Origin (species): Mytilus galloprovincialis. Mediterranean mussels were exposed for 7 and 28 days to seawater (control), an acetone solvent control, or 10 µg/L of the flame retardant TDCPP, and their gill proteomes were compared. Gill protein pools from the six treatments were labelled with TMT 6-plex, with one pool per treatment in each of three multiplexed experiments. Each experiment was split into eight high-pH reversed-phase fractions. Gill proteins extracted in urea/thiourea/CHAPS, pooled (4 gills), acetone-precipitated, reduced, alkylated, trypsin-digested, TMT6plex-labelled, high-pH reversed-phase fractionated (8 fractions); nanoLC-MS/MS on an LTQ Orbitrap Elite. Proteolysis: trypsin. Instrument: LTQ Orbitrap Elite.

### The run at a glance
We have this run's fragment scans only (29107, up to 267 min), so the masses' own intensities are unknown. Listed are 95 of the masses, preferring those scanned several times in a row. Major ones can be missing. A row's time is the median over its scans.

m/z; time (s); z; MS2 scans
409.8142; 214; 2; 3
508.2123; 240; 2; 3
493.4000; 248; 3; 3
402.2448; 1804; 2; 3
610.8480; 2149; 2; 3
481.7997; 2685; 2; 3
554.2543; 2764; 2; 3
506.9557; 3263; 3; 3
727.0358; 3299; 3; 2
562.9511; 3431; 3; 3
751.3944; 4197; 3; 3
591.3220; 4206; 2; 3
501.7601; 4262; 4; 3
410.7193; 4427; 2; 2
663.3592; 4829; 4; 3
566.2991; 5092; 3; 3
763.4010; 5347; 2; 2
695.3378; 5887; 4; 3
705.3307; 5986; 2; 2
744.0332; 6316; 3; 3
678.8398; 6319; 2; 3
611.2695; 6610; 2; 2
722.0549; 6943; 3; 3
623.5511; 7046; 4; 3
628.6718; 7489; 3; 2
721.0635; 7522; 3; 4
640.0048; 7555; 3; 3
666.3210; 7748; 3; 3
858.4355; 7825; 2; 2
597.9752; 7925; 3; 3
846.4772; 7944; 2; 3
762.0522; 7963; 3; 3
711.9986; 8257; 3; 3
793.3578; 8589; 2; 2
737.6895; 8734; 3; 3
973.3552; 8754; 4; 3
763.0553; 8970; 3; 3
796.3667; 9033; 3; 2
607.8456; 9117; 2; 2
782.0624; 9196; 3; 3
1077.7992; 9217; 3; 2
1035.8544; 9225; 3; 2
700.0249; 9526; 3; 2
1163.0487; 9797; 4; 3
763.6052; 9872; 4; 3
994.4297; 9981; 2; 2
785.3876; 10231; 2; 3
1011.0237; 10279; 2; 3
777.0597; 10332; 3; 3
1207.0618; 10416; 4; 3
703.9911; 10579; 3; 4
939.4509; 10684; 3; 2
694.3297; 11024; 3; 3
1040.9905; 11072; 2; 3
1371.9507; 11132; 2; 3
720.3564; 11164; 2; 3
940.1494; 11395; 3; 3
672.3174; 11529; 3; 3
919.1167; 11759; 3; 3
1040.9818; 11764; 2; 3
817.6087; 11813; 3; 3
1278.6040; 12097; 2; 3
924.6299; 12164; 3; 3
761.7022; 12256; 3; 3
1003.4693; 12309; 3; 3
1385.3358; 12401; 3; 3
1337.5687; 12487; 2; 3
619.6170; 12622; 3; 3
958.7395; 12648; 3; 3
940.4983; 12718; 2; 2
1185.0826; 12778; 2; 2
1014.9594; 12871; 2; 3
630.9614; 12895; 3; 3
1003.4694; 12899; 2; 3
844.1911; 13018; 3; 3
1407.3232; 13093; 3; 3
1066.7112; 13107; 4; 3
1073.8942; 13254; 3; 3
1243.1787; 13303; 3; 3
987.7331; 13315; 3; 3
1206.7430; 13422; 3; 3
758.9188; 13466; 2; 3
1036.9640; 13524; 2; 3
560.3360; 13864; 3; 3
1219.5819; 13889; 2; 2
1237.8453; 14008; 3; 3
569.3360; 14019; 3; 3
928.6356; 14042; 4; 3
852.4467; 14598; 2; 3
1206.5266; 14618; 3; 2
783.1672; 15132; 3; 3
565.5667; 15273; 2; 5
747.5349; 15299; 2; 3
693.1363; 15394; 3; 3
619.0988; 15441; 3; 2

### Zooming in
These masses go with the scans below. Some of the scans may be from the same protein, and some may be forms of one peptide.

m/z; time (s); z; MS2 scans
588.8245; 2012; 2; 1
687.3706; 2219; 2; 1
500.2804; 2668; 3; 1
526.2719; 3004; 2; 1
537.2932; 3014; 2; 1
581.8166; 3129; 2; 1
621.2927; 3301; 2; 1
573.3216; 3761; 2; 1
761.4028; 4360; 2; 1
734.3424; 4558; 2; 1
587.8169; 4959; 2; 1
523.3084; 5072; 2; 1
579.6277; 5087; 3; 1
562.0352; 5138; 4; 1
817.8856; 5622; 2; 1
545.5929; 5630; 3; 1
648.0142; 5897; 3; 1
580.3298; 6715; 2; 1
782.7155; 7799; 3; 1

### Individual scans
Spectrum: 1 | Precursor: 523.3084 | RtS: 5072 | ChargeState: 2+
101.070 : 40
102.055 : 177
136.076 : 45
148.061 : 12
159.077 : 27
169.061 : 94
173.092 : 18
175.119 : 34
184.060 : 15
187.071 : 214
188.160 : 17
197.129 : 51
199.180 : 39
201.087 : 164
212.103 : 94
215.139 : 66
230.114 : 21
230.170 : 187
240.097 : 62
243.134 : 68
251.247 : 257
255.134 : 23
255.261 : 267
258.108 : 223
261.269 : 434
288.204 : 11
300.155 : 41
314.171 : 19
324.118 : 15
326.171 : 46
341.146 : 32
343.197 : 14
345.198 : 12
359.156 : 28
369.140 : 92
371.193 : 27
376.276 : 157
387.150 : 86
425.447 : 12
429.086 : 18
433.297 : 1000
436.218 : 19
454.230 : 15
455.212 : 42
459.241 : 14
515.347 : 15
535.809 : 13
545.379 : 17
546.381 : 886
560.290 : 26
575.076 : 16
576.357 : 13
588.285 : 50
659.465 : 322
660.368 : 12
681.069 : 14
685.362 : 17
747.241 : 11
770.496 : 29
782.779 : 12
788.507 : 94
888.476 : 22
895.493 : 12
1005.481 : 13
ID: EGAELLGK(+229.16)
Assignment confidence: 99%
Matched peaks:
m/z 102.06: a1
m/z 159.08: a2
m/z 169.06: b2-H2O
m/z 173.09: int. AE-CO
m/z 187.07: b2
m/z 201.09: int. AE
m/z 215.14: int. EL-CO
m/z 230.11: a3
m/z 230.17: intact tag
m/z 240.10: b3-H2O
m/z 243.13: int. EL
m/z 258.11: b3
m/z 314.17: int. AEL
m/z 359.16: a4
m/z 369.14: b4-H2O
m/z 371.19: int. GAEL
m/z 376.28: y1
m/z 387.15: b4
m/z 433.30: y2
m/z 546.38: y3
m/z 659.47: y4
m/z 770.50: y5-H2O
m/z 788.51: y5

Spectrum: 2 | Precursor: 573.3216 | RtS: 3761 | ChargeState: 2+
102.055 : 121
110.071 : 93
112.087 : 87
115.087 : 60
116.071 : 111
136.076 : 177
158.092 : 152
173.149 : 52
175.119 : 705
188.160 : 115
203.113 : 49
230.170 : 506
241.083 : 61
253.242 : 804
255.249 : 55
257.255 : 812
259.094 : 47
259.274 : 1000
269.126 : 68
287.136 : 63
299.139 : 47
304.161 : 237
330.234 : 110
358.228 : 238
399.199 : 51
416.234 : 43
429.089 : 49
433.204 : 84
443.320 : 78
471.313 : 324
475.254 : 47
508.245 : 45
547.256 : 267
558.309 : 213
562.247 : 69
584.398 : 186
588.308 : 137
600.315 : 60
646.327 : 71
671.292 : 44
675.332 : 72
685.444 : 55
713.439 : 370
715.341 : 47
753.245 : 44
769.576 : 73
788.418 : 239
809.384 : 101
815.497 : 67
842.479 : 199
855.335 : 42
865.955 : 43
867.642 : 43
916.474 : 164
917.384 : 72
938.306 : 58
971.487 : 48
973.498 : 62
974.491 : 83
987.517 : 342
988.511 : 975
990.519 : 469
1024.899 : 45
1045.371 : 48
ID: (+229.16)-QIIEEER
Assignment confidence: 98%
Matched peaks:
m/z 102.06: E immonium
m/z 112.09: R-NH3 immonium
m/z 158.09: y1-NH3
m/z 175.12: y1
m/z 230.17: intact tag
m/z 287.14: y2-NH3
m/z 304.16: y2
m/z 330.23: a1
m/z 358.23: b1
m/z 433.20: y3
m/z 443.32: a2
m/z 471.31: b2
m/z 562.25: y4
m/z 584.40: b3
m/z 675.33: y5
m/z 685.44: a4
m/z 713.44: b4
m/z 788.42: y6
m/z 842.48: b5

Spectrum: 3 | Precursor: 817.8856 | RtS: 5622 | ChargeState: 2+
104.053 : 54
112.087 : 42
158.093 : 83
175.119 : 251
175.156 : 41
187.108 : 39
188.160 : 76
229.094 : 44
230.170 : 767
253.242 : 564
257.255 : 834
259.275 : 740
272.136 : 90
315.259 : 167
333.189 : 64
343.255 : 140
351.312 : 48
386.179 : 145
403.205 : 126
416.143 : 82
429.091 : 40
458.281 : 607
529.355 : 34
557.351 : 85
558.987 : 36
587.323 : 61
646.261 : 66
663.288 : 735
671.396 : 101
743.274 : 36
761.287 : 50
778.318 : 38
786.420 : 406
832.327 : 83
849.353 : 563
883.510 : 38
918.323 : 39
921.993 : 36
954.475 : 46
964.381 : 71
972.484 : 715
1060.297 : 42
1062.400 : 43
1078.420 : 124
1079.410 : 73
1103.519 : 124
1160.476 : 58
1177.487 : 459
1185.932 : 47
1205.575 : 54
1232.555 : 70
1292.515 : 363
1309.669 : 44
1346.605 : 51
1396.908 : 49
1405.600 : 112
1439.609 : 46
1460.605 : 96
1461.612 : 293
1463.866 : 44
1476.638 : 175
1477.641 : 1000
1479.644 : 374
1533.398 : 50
ID: (+229.16)-IDVNDADMENNR
Assignment confidence: 99%
Matched peaks:
m/z 104.05: M immonium
m/z 112.09: R-NH3 immonium
m/z 158.09: y1-NH3
m/z 175.12: y1
m/z 229.09: int. NN
m/z 230.17: intact tag
m/z 272.14: y2-NH3
m/z 315.26: a1
m/z 343.26: b1
m/z 386.18: y3-NH3
m/z 403.21: y3
m/z 416.14: int. NDAD
m/z 458.28: b2
m/z 529.36: a3
m/z 557.35: b3
m/z 646.26: y5-NH3
m/z 663.29: y5
m/z 671.40: b4
m/z 761.29: y6-NH3
m/z 778.32: y6
m/z 786.42: b5
m/z 832.33: y7-NH3
m/z 849.35: y7
m/z 954.48: b7-H2O
m/z 964.38: y8
m/z 972.48: b7
m/z 1078.42: y9
m/z 1103.52: b8
m/z 1160.48: y10-NH3
m/z 1177.49: y10
m/z 1232.56: b9
m/z 1292.52: y11
m/z 1346.61: b10

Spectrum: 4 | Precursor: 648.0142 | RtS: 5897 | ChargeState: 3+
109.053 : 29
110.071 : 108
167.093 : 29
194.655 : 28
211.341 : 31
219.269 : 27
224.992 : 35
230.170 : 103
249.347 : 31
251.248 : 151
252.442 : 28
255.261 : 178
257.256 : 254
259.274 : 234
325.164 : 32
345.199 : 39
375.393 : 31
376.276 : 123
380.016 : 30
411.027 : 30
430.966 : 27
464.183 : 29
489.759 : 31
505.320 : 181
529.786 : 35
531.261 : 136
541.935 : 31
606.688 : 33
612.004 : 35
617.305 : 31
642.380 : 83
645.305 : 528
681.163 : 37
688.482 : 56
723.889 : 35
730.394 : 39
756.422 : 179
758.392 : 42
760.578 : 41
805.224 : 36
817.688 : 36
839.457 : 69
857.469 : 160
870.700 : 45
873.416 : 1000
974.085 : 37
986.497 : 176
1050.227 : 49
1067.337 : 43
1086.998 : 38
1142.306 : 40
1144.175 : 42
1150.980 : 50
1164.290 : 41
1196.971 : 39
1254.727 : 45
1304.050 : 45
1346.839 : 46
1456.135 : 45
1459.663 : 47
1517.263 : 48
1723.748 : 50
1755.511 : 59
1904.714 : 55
ID: (+229.16)-DADNIDLVTGGHEK(+229.16)
Assignment confidence: 99%
Matched peaks:
m/z 110.07: H immonium
m/z 230.17: intact tag
m/z 345.20: b1
m/z 376.28: y1
m/z 505.32: y2
m/z 531.26: b3
m/z 642.38: y3
m/z 645.31: b4
m/z 730.39: a5
m/z 756.42: y5
m/z 758.39: b5
m/z 839.46: y6-H2O
m/z 857.47: y6
m/z 873.42: b6
m/z 986.50: b7

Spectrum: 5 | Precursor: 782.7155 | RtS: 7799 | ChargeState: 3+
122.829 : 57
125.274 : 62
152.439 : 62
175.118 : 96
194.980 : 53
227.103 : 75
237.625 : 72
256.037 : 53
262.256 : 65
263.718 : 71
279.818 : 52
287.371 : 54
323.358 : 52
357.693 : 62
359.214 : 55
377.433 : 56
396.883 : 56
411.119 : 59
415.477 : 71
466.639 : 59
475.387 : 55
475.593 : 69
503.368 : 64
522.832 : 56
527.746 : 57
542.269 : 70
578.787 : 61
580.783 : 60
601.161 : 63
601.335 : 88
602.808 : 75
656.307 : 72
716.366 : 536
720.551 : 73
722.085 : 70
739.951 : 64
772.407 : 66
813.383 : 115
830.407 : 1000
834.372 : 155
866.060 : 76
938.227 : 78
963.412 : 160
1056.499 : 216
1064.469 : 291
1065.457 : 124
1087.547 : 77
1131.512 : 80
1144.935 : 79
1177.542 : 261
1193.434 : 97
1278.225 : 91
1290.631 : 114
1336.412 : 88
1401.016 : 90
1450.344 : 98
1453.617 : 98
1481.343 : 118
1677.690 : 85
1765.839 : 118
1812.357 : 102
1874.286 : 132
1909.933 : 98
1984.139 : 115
ID: (+229.16)-EIEN(+0.98)NPELLTEYEEHTR
Assignment confidence: 98%
Matched peaks:
m/z 175.12: y1
m/z 227.10: int. PE
m/z 359.21: b1
m/z 542.27: y4
m/z 601.34: b3
m/z 716.37: b4
m/z 813.38: b5-NH3
m/z 830.41: b5
m/z 834.37: y6
m/z 963.41: y7
m/z 1056.50: b7
m/z 1064.47: y8
m/z 1177.54: y9
m/z 1290.63: y10

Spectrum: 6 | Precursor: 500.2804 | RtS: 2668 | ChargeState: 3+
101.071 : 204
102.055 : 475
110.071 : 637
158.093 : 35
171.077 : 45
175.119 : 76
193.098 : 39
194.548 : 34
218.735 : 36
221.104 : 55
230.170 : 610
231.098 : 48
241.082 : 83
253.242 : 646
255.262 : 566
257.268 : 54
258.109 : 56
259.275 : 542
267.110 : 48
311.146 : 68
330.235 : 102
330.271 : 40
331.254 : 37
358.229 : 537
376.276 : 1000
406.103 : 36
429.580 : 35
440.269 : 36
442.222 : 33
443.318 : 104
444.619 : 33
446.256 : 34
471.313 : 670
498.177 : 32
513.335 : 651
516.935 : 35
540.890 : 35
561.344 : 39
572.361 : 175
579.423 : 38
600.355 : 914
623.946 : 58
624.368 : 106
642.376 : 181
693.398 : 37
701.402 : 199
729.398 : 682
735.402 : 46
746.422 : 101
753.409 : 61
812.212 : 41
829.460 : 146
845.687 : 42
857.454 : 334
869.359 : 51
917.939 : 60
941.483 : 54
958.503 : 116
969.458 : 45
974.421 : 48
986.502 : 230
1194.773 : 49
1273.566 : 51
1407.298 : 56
ID: (+229.16)-QLEEQEHK(+229.16)
Assignment confidence: 99%
Matched peaks:
m/z 101.07: Q immonium
m/z 102.06: E immonium
m/z 110.07: H immonium
m/z 230.17: intact tag
m/z 258.11: int. EQ
m/z 267.11: int. EH
m/z 330.24: a1
m/z 358.23: b1
m/z 376.28: y1
m/z 443.32: a2
m/z 471.31: b2
m/z 513.34: y2
m/z 572.36: a3
m/z 600.36: b3
m/z 624.37: y3-H2O
m/z 642.38: y3
m/z 701.40: a4
m/z 729.40: b4
m/z 753.41: y4-NH3
m/z 829.46: a5
m/z 857.45: b5
m/z 958.50: a6
m/z 986.50: b6

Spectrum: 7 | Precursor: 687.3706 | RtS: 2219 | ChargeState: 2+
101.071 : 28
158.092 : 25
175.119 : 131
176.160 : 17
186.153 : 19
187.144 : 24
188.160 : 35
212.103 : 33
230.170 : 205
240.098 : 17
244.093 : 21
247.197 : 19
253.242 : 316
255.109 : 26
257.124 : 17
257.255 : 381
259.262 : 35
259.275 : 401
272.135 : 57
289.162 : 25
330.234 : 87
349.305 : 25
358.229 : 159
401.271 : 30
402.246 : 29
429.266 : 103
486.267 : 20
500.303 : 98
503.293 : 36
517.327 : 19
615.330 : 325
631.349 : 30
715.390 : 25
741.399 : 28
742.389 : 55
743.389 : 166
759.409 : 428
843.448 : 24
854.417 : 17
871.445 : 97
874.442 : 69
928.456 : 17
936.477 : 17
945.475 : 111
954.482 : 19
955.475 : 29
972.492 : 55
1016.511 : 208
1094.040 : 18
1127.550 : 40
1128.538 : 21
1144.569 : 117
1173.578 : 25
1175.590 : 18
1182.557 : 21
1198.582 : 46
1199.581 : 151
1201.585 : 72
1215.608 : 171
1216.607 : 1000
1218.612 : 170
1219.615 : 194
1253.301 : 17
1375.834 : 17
ID: (+229.16)-QAADQQTLNR
Assignment confidence: 99%
Matched peaks:
m/z 101.07: Q immonium
m/z 158.09: y1-NH3
m/z 175.12: y1
m/z 230.17: intact tag
m/z 272.14: y2-NH3
m/z 289.16: y2
m/z 330.23: a1
m/z 358.23: b1
m/z 401.27: a2
m/z 402.25: y3
m/z 429.27: b2
m/z 486.27: y4-NH3
m/z 500.30: b3
m/z 503.29: y4
m/z 615.33: b4
m/z 631.35: y5
m/z 715.39: a5
m/z 741.40: y6-H2O
m/z 742.39: y6-NH3
m/z 743.39: b5
m/z 759.41: y6
m/z 843.45: a6
m/z 854.42: b6-NH3
m/z 871.45: b6
m/z 874.44: y7
m/z 928.46: y8-NH3
m/z 945.48: y8
m/z 954.48: b7-H2O
m/z 955.48: b7-NH3
m/z 972.49: b7
m/z 1016.51: y9

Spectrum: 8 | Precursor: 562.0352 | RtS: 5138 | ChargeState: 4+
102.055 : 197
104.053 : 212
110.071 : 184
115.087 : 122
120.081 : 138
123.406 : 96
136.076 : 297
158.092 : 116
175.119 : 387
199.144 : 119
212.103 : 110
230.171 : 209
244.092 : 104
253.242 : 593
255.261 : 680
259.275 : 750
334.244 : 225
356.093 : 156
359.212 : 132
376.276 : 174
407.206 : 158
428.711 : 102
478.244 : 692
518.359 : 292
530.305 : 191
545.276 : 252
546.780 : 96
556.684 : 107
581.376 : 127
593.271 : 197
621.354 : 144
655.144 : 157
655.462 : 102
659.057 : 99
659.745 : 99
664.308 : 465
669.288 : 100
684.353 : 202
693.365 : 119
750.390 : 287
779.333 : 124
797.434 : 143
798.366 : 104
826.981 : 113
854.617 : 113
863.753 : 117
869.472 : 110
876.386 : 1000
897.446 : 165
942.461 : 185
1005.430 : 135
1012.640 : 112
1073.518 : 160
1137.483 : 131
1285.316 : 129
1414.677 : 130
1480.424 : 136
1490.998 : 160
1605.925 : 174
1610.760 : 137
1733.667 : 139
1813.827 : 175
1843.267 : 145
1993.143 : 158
ID: (+229.16)-EADRLLGDNRPDADAMTR
Assignment confidence: 99%
Matched peaks:
m/z 102.06: E immonium
m/z 104.05: M immonium
m/z 158.09: y1-NH3
m/z 175.12: y1
m/z 230.17: intact tag
m/z 359.21: b1
m/z 407.21: y3
m/z 478.24: y4
m/z 545.28: b3
m/z 593.27: y5
m/z 664.31: y6
m/z 684.35: b4-NH3
m/z 779.33: y7
m/z 797.43: b5-NH3
m/z 876.39: y8

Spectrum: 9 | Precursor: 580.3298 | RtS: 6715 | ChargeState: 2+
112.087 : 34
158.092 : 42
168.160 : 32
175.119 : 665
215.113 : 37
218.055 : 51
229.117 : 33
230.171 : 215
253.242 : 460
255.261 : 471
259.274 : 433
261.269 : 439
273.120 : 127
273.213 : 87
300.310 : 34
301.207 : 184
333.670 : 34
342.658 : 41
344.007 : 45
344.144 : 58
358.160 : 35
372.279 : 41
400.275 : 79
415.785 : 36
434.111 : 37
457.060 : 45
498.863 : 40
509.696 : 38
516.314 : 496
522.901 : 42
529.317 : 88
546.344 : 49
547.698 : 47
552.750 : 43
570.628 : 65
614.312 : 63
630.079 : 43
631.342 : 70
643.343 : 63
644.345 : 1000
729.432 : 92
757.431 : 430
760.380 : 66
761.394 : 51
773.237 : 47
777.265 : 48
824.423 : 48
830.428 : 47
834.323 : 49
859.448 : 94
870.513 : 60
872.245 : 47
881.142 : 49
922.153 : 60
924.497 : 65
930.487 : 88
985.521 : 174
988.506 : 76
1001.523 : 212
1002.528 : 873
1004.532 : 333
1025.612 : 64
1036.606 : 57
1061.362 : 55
ID: (+229.16)-AVEDLIDR
Assignment confidence: 95%
Matched peaks:
m/z 112.09: R-NH3 immonium
m/z 158.09: y1-NH3
m/z 175.12: y1
m/z 229.12: int. VE
m/z 230.17: intact tag
m/z 273.12: y2-NH3
m/z 273.21: a1
m/z 301.21: b1
m/z 344.14: int. VED
m/z 358.16: int. EDL
m/z 372.28: a2
m/z 400.28: b2
m/z 516.31: y4
m/z 529.32: b3
m/z 614.31: y5-NH3
m/z 631.34: y5
m/z 644.35: b4
m/z 729.43: a5
m/z 757.43: b5
m/z 760.38: y6
m/z 859.45: y7
m/z 870.51: b6

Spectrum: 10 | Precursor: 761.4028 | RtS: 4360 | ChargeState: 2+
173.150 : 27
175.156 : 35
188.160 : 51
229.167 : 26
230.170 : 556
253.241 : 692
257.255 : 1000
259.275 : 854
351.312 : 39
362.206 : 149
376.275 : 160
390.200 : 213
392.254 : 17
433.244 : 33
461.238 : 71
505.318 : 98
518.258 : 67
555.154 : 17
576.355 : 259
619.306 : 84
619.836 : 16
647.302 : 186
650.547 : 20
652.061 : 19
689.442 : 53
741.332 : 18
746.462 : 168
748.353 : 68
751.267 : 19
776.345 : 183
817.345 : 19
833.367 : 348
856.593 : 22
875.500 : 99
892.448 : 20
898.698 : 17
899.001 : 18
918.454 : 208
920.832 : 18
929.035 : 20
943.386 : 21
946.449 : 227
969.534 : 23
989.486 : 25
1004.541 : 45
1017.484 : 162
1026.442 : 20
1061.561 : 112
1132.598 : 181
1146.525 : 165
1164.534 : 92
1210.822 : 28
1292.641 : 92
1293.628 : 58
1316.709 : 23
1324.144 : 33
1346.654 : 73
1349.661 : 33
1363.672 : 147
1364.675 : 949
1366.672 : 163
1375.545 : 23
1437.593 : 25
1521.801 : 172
ID: (+229.16)-C(+57.02)AGEEGIAEK(+229.16)
Assignment confidence: 99%
Matched peaks:
m/z 230.17: intact tag
m/z 362.21: a1
m/z 376.28: y1
m/z 390.20: b1
m/z 433.24: a2
m/z 461.24: b2
m/z 505.32: y2
m/z 518.26: b3
m/z 576.36: y3
m/z 619.31: a4
m/z 647.30: b4
m/z 689.44: y4
m/z 746.46: y5
m/z 748.35: a5
m/z 776.35: b5
m/z 833.37: b6
m/z 875.50: y6
m/z 918.45: a7
m/z 946.45: b7
m/z 989.49: a8
m/z 1004.54: y7
m/z 1017.48: b8
m/z 1061.56: y8
m/z 1132.60: y9
m/z 1146.53: b9
m/z 1521.80: p

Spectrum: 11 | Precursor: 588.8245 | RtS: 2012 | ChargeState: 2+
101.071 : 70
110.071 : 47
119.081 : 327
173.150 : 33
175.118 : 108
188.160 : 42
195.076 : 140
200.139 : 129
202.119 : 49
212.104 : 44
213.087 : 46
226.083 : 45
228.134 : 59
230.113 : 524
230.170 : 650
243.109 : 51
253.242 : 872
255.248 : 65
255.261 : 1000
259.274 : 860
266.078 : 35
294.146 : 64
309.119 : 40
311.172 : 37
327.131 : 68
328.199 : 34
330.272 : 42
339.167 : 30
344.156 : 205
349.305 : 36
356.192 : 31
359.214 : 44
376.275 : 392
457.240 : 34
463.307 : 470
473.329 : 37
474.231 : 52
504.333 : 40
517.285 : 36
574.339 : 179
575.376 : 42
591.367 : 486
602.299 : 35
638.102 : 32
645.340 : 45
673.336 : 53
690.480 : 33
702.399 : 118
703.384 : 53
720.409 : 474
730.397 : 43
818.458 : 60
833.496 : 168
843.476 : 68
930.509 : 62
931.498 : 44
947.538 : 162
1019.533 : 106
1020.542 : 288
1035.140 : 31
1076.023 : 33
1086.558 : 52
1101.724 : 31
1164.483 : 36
ID: TQNLEQSK(+229.16)
Assignment confidence: 99%
Matched peaks:
m/z 101.07: Q immonium
m/z 202.12: a2
m/z 212.10: b2-H2O
m/z 213.09: b2-NH3
m/z 230.11: b2
m/z 230.17: intact tag
m/z 327.13: b3-NH3
m/z 344.16: b3
m/z 356.19: int. QNL
m/z 376.28: y1
m/z 457.24: b4
m/z 463.31: y2
m/z 574.34: y3-NH3
m/z 591.37: y3
m/z 702.40: y4-H2O
m/z 703.38: y4-NH3
m/z 720.41: y4
m/z 833.50: y5
m/z 930.51: y6-NH3
m/z 947.54: y6

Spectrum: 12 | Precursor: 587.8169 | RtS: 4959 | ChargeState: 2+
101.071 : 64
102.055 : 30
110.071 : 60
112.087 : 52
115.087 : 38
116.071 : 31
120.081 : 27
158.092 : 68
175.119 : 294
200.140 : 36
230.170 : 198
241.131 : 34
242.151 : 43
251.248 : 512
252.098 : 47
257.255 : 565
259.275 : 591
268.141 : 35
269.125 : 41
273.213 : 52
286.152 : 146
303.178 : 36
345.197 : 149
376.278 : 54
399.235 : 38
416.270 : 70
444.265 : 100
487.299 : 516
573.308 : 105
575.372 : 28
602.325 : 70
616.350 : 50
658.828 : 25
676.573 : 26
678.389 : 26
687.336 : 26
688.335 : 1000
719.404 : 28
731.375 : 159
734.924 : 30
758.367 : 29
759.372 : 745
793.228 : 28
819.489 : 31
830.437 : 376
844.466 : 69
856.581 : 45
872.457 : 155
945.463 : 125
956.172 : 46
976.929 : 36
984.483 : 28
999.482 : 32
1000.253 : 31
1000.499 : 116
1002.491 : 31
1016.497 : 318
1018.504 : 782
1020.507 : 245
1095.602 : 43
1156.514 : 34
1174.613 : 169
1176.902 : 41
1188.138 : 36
ID: (+229.16)-DVEDALQR
Assignment confidence: 99%
Matched peaks:
m/z 101.07: Q immonium
m/z 102.06: E immonium
m/z 112.09: R-NH3 immonium
m/z 158.09: y1-NH3
m/z 175.12: y1
m/z 230.17: intact tag
m/z 242.15: int. LQ
m/z 286.15: y2-NH3
m/z 303.18: y2
m/z 345.20: b1
m/z 399.24: y3-NH3
m/z 444.27: b2
m/z 487.30: y4
m/z 573.31: b3
m/z 602.33: y5
m/z 688.34: b4
m/z 731.38: y6
m/z 759.37: b5
m/z 830.44: y7
m/z 844.47: a6
m/z 872.46: b6

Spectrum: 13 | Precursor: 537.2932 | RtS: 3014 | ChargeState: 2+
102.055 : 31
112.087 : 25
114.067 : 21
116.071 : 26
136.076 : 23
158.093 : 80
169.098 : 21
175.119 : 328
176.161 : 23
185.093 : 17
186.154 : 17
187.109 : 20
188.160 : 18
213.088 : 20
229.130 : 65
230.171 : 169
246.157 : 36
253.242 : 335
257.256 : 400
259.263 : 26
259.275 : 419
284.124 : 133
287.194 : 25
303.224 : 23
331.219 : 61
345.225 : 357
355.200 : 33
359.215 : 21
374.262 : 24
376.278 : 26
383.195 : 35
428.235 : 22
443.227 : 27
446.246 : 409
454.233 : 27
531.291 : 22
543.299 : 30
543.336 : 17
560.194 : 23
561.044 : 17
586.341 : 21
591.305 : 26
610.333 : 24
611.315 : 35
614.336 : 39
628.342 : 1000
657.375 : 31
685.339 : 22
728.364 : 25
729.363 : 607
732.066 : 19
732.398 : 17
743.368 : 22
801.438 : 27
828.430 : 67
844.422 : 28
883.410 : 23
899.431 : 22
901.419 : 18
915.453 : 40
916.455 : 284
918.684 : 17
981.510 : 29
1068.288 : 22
ID: (+229.16)-TDPADVAR
Assignment confidence: 99%
Matched peaks:
m/z 112.09: R-NH3 immonium
m/z 158.09: y1-NH3
m/z 169.10: int. PA
m/z 175.12: y1
m/z 185.09: int. DP-CO
m/z 213.09: int. DP
m/z 229.13: y2-NH3
m/z 230.17: intact tag
m/z 246.16: y2
m/z 284.12: int. DPA
m/z 303.22: a1
m/z 331.22: b1
m/z 345.23: y3
m/z 383.20: int. PADV
m/z 428.24: b2-H2O
m/z 443.23: y4-NH3
m/z 446.25: b2
m/z 454.23: int. PADVA
m/z 531.29: y5
m/z 543.30: b3
m/z 586.34: a4
m/z 610.33: y6-H2O
m/z 611.32: y6-NH3
m/z 614.34: b4
m/z 628.34: y6
m/z 729.36: b5
m/z 743.37: y7
m/z 828.43: b6

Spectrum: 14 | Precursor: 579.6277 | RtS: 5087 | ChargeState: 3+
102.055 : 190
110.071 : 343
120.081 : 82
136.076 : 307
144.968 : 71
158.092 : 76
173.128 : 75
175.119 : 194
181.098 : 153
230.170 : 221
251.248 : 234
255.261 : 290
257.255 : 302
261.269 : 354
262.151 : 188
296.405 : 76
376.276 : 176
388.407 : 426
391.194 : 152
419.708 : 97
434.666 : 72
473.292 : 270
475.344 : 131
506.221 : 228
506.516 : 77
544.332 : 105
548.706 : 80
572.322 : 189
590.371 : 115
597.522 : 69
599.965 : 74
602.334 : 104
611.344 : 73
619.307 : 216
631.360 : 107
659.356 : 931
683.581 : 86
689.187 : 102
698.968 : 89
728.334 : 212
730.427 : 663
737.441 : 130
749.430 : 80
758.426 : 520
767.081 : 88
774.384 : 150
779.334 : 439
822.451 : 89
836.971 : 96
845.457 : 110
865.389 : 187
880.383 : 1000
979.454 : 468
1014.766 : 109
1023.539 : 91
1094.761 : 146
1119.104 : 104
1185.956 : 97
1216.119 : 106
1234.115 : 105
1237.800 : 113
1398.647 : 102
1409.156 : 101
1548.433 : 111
ID: DK(+229.16)EGVVTC(+57.02)LDESR
Assignment confidence: 99%
Matched peaks:
m/z 102.06: E immonium
m/z 158.09: y1-NH3
m/z 175.12: y1
m/z 230.17: intact tag
m/z 262.15: y2
m/z 391.19: y3
m/z 473.29: b2
m/z 506.22: y4
m/z 544.33: int. K(+229.16)EG
m/z 602.33: b3
m/z 619.31: y5
m/z 631.36: a4
m/z 659.36: b4
m/z 730.43: a5
m/z 758.43: b5
m/z 779.33: y6
m/z 880.38: y7
m/z 979.45: y8

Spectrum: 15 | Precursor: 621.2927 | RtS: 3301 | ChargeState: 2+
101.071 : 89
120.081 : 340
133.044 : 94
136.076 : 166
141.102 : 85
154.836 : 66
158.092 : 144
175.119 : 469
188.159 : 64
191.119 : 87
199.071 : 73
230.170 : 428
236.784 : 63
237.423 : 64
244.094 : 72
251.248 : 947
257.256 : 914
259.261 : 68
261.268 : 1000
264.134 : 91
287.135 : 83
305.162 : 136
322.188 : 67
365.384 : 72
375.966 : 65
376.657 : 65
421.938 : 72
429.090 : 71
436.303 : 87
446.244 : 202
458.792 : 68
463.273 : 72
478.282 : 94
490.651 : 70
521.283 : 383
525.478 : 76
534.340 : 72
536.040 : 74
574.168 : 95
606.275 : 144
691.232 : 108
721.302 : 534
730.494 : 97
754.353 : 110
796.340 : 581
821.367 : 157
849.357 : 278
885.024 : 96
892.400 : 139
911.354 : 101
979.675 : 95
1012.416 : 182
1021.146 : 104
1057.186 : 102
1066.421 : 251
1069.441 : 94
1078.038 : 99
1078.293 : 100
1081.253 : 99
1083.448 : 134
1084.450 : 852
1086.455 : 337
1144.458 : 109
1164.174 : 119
ID: (+229.16)-TDC(+57.02)DQAFR
Assignment confidence: 99%
Matched peaks:
m/z 101.07: Q immonium
m/z 120.08: F immonium
m/z 133.04: C(cam) immonium
m/z 158.09: y1-NH3
m/z 175.12: y1
m/z 230.17: intact tag
m/z 305.16: y2-NH3
m/z 322.19: y2
m/z 446.24: b2
m/z 521.28: y4
m/z 606.28: b3
m/z 721.30: b4
m/z 796.34: y6
m/z 821.37: a5
m/z 849.36: b5

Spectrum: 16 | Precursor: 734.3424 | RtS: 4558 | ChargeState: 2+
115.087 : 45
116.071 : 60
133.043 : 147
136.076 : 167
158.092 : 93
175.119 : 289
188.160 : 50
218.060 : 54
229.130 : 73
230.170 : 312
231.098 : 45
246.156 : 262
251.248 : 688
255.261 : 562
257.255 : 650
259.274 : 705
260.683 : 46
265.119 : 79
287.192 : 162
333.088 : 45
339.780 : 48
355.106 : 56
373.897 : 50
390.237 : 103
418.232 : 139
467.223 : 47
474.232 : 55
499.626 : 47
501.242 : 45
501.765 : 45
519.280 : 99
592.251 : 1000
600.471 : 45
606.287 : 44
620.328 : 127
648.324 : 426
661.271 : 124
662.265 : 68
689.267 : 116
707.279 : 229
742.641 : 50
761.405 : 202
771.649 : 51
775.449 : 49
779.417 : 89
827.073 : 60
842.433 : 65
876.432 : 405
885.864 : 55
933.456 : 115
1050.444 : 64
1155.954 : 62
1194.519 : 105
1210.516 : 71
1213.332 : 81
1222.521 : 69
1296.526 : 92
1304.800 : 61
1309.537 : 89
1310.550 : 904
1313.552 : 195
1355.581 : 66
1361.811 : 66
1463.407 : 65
ID: (+229.16)-GMTELN(+0.98)GC(+57.02)EAR
Assignment confidence: 99%
Matched peaks:
m/z 133.04: C(cam) immonium
m/z 158.09: y1-NH3
m/z 175.12: y1
m/z 229.13: y2-NH3
m/z 230.17: intact tag
m/z 246.16: y2
m/z 287.19: b1
m/z 333.09: int. N(+0.98)GC(+57.02)
m/z 390.24: a2
m/z 418.23: b2
m/z 519.28: b3
m/z 592.25: y5
m/z 620.33: a4
m/z 648.32: b4
m/z 689.27: y6-H2O
m/z 707.28: y6
m/z 761.41: b5
m/z 876.43: b6
m/z 933.46: b7
m/z 1050.44: y9
m/z 1222.52: b9

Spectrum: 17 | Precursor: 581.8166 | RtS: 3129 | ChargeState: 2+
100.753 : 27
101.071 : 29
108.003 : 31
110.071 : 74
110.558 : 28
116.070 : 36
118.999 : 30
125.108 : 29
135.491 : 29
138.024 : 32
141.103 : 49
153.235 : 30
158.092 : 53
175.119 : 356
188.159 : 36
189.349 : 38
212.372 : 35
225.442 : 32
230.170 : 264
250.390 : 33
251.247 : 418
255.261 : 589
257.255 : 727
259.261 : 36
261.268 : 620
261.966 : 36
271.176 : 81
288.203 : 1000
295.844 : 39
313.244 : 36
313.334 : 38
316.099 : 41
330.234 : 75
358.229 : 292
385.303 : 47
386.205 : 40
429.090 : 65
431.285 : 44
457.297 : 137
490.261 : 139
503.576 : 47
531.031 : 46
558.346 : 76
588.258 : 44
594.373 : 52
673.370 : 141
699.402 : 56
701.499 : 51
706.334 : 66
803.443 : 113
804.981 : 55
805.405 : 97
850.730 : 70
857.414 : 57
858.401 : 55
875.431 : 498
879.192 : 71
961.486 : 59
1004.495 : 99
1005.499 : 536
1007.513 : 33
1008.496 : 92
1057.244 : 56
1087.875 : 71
ID: (+229.16)-QVTDSDIR
Assignment confidence: 99%
Matched peaks:
m/z 101.07: Q immonium
m/z 158.09: y1-NH3
m/z 175.12: y1
m/z 230.17: intact tag
m/z 271.18: y2-NH3
m/z 288.20: y2
m/z 330.23: a1
m/z 358.23: b1
m/z 386.21: y3-NH3
m/z 457.30: b2
m/z 490.26: y4
m/z 558.35: b3
m/z 588.26: y5-NH3
m/z 673.37: b4
m/z 706.33: y6
m/z 805.41: y7
m/z 857.41: b6-H2O
m/z 858.40: b6-NH3
m/z 875.43: b6

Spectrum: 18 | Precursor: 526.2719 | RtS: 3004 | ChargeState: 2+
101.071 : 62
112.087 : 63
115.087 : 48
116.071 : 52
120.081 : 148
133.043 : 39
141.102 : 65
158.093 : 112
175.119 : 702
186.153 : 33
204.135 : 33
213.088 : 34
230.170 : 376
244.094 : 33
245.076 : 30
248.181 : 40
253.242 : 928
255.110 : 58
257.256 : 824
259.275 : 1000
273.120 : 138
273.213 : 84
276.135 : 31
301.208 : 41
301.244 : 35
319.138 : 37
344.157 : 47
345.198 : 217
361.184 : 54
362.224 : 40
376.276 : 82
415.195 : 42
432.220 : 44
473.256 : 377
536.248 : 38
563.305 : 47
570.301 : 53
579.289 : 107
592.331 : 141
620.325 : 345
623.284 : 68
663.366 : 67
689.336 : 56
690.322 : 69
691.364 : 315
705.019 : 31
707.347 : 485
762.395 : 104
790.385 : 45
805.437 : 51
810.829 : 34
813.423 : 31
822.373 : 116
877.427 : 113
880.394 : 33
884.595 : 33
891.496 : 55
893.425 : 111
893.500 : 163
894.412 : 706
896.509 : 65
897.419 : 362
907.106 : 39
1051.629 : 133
ID: (+229.16)-DQFAADR
Assignment confidence: 98%
Matched peaks:
m/z 101.07: Q immonium
m/z 112.09: R-NH3 immonium
m/z 120.08: F immonium
m/z 158.09: y1-NH3
m/z 175.12: y1
m/z 230.17: intact tag
m/z 273.12: y2-NH3
m/z 344.16: y3-NH3
m/z 345.20: b1
m/z 361.18: y3
m/z 415.20: y4-NH3
m/z 432.22: y4
m/z 473.26: b2
m/z 579.29: y5
m/z 592.33: a3
m/z 620.33: b3
m/z 663.37: a4
m/z 689.34: y6-H2O
m/z 690.32: y6-NH3
m/z 691.36: b4
m/z 707.35: y6
m/z 762.40: b5
m/z 877.43: b6

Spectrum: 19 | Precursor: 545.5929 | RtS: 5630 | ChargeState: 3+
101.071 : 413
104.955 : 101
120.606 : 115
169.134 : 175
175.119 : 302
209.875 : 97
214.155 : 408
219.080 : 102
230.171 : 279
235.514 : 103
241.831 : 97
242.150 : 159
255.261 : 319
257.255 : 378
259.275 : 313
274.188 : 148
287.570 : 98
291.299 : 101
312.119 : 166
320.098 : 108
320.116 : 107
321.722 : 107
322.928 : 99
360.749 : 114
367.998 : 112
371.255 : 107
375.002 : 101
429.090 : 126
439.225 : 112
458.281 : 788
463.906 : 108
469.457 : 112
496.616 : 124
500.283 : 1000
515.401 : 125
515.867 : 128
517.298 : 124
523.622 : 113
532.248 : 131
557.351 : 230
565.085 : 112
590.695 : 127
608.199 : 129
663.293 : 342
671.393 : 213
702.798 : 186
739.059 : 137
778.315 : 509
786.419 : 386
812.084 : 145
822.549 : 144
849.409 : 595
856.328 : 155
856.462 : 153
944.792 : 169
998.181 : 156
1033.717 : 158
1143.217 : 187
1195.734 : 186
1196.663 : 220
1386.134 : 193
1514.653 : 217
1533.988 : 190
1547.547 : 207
Same neutral mass as scan 3, in a different charge state and at about the same time. Recurring here: scan 3's b2, b3, b4, b5, y1, y5 and y6.
ID: (+229.16)-IDVNDADMENNR
Assignment confidence: 99%
Matched peaks:
m/z 175.12: y1
m/z 230.17: intact tag
m/z 458.28: b2
m/z 532.25: y4
m/z 557.35: b3
m/z 663.29: y5
m/z 671.39: b4
m/z 778.32: y6
m/z 786.42: b5

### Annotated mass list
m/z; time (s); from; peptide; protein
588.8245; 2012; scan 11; TQNLEQSK(+229.16); Spectrin beta (A0A8B6F9T9)
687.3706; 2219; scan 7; (+229.16)-QAADQQTLNR; Spectrin beta (A0A8B6F9T9)
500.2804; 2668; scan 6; (+229.16)-QLEEQEHK(+229.16); Meiosis-specific nuclear structural protein 1 (A0A8B6FQY4)
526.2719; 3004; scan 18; (+229.16)-DQFAADR; Meiosis-specific nuclear structural protein 1 (A0A8B6FQY4)
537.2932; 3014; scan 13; (+229.16)-TDPADVAR; phosphoenolpyruvate carboxykinase (GTP) (A0A8B6CG53)
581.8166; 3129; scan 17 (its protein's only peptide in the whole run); (+229.16)-QVTDSDIR; MACPF domain-containing protein (A0A8B6HC62) (rests on one peptide)
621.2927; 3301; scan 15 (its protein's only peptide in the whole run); (+229.16)-TDC(+57.02)DQAFR; Coiled-coil domain-containing protein 181 (A0A8B6CN81) (rests on one peptide)
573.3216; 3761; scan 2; (+229.16)-QIIEEER; Meiosis-specific nuclear structural protein 1 (A0A8B6FQY4)
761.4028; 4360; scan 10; (+229.16)-C(+57.02)AGEEGIAEK(+229.16); phosphoenolpyruvate carboxykinase (GTP) (A0A8B6CG53)
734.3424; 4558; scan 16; (+229.16)-GMTELN(+0.98)GC(+57.02)EAR; E1 ubiquitin-activating enzyme (A0A8B6GA99)
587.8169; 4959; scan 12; (+229.16)-DVEDALQR; Spectrin beta (A0A8B6F9T9)
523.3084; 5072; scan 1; EGAELLGK(+229.16); a variant or close relative of Uncharacterized protein (A0A8B6C5U0)
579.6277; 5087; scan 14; DK(+229.16)EGVVTC(+57.02)LDESR; E1 ubiquitin-activating enzyme (A0A8B6GA99)
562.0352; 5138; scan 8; (+229.16)-EADRLLGDNRPDADAMTR; Uncharacterized protein (A0A8B6C5U0)
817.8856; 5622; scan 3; (+229.16)-IDVNDADMENNR; E1 ubiquitin-activating enzyme (A0A8B6GA99)
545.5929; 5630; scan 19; (+229.16)-IDVNDADMENNR; E1 ubiquitin-activating enzyme (A0A8B6GA99)
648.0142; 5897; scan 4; (+229.16)-DADNIDLVTGGHEK(+229.16); Spectrin beta (A0A8B6F9T9)
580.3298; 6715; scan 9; (+229.16)-AVEDLIDR; Meiosis-specific nuclear structural protein 1 (A0A8B6FQY4)
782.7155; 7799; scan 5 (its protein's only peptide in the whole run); (+229.16)-EIEN(+0.98)NPELLTEYEEHTR; Bag6 BAG-similar domain-containing protein (A0A8B6BRW4) (rests on one peptide)

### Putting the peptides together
- Scans 1 and 8: 2 peptides of Uncharacterized protein (MGAL_10B086790, A0A8B6C5U0) or of its close relatives.
- Scans 2, 6, 9 and 18: 4 peptides of Meiosis-specific nuclear structural protein 1 (MGAL_10B002829, A0A8B6FQY4). These scans cover residues 192-199, 442-449, 452-458 and 477-483 of its 537 residues.
- Scans 3, 14, 16 and 19: 3 peptides of E1 ubiquitin-activating enzyme (MGAL_10B049942, A0A8B6GA99). These scans cover residues 207-219, 235-245 and 787-798 of its 1039 residues.
- Scans 4, 7, 11 and 12: 4 peptides of Spectrin beta (MGAL_10B018928, A0A8B6F9T9). These scans cover residues 1277-1290, 1478-1487, 1791-1798 and 1912-1919 of its 2377 residues.
- Scans 10 and 13: 2 peptides of phosphoenolpyruvate carboxykinase (GTP) (MGAL_10B018446, A0A8B6CG53). These scans cover residues 101-108 and 566-575 of its 646 residues.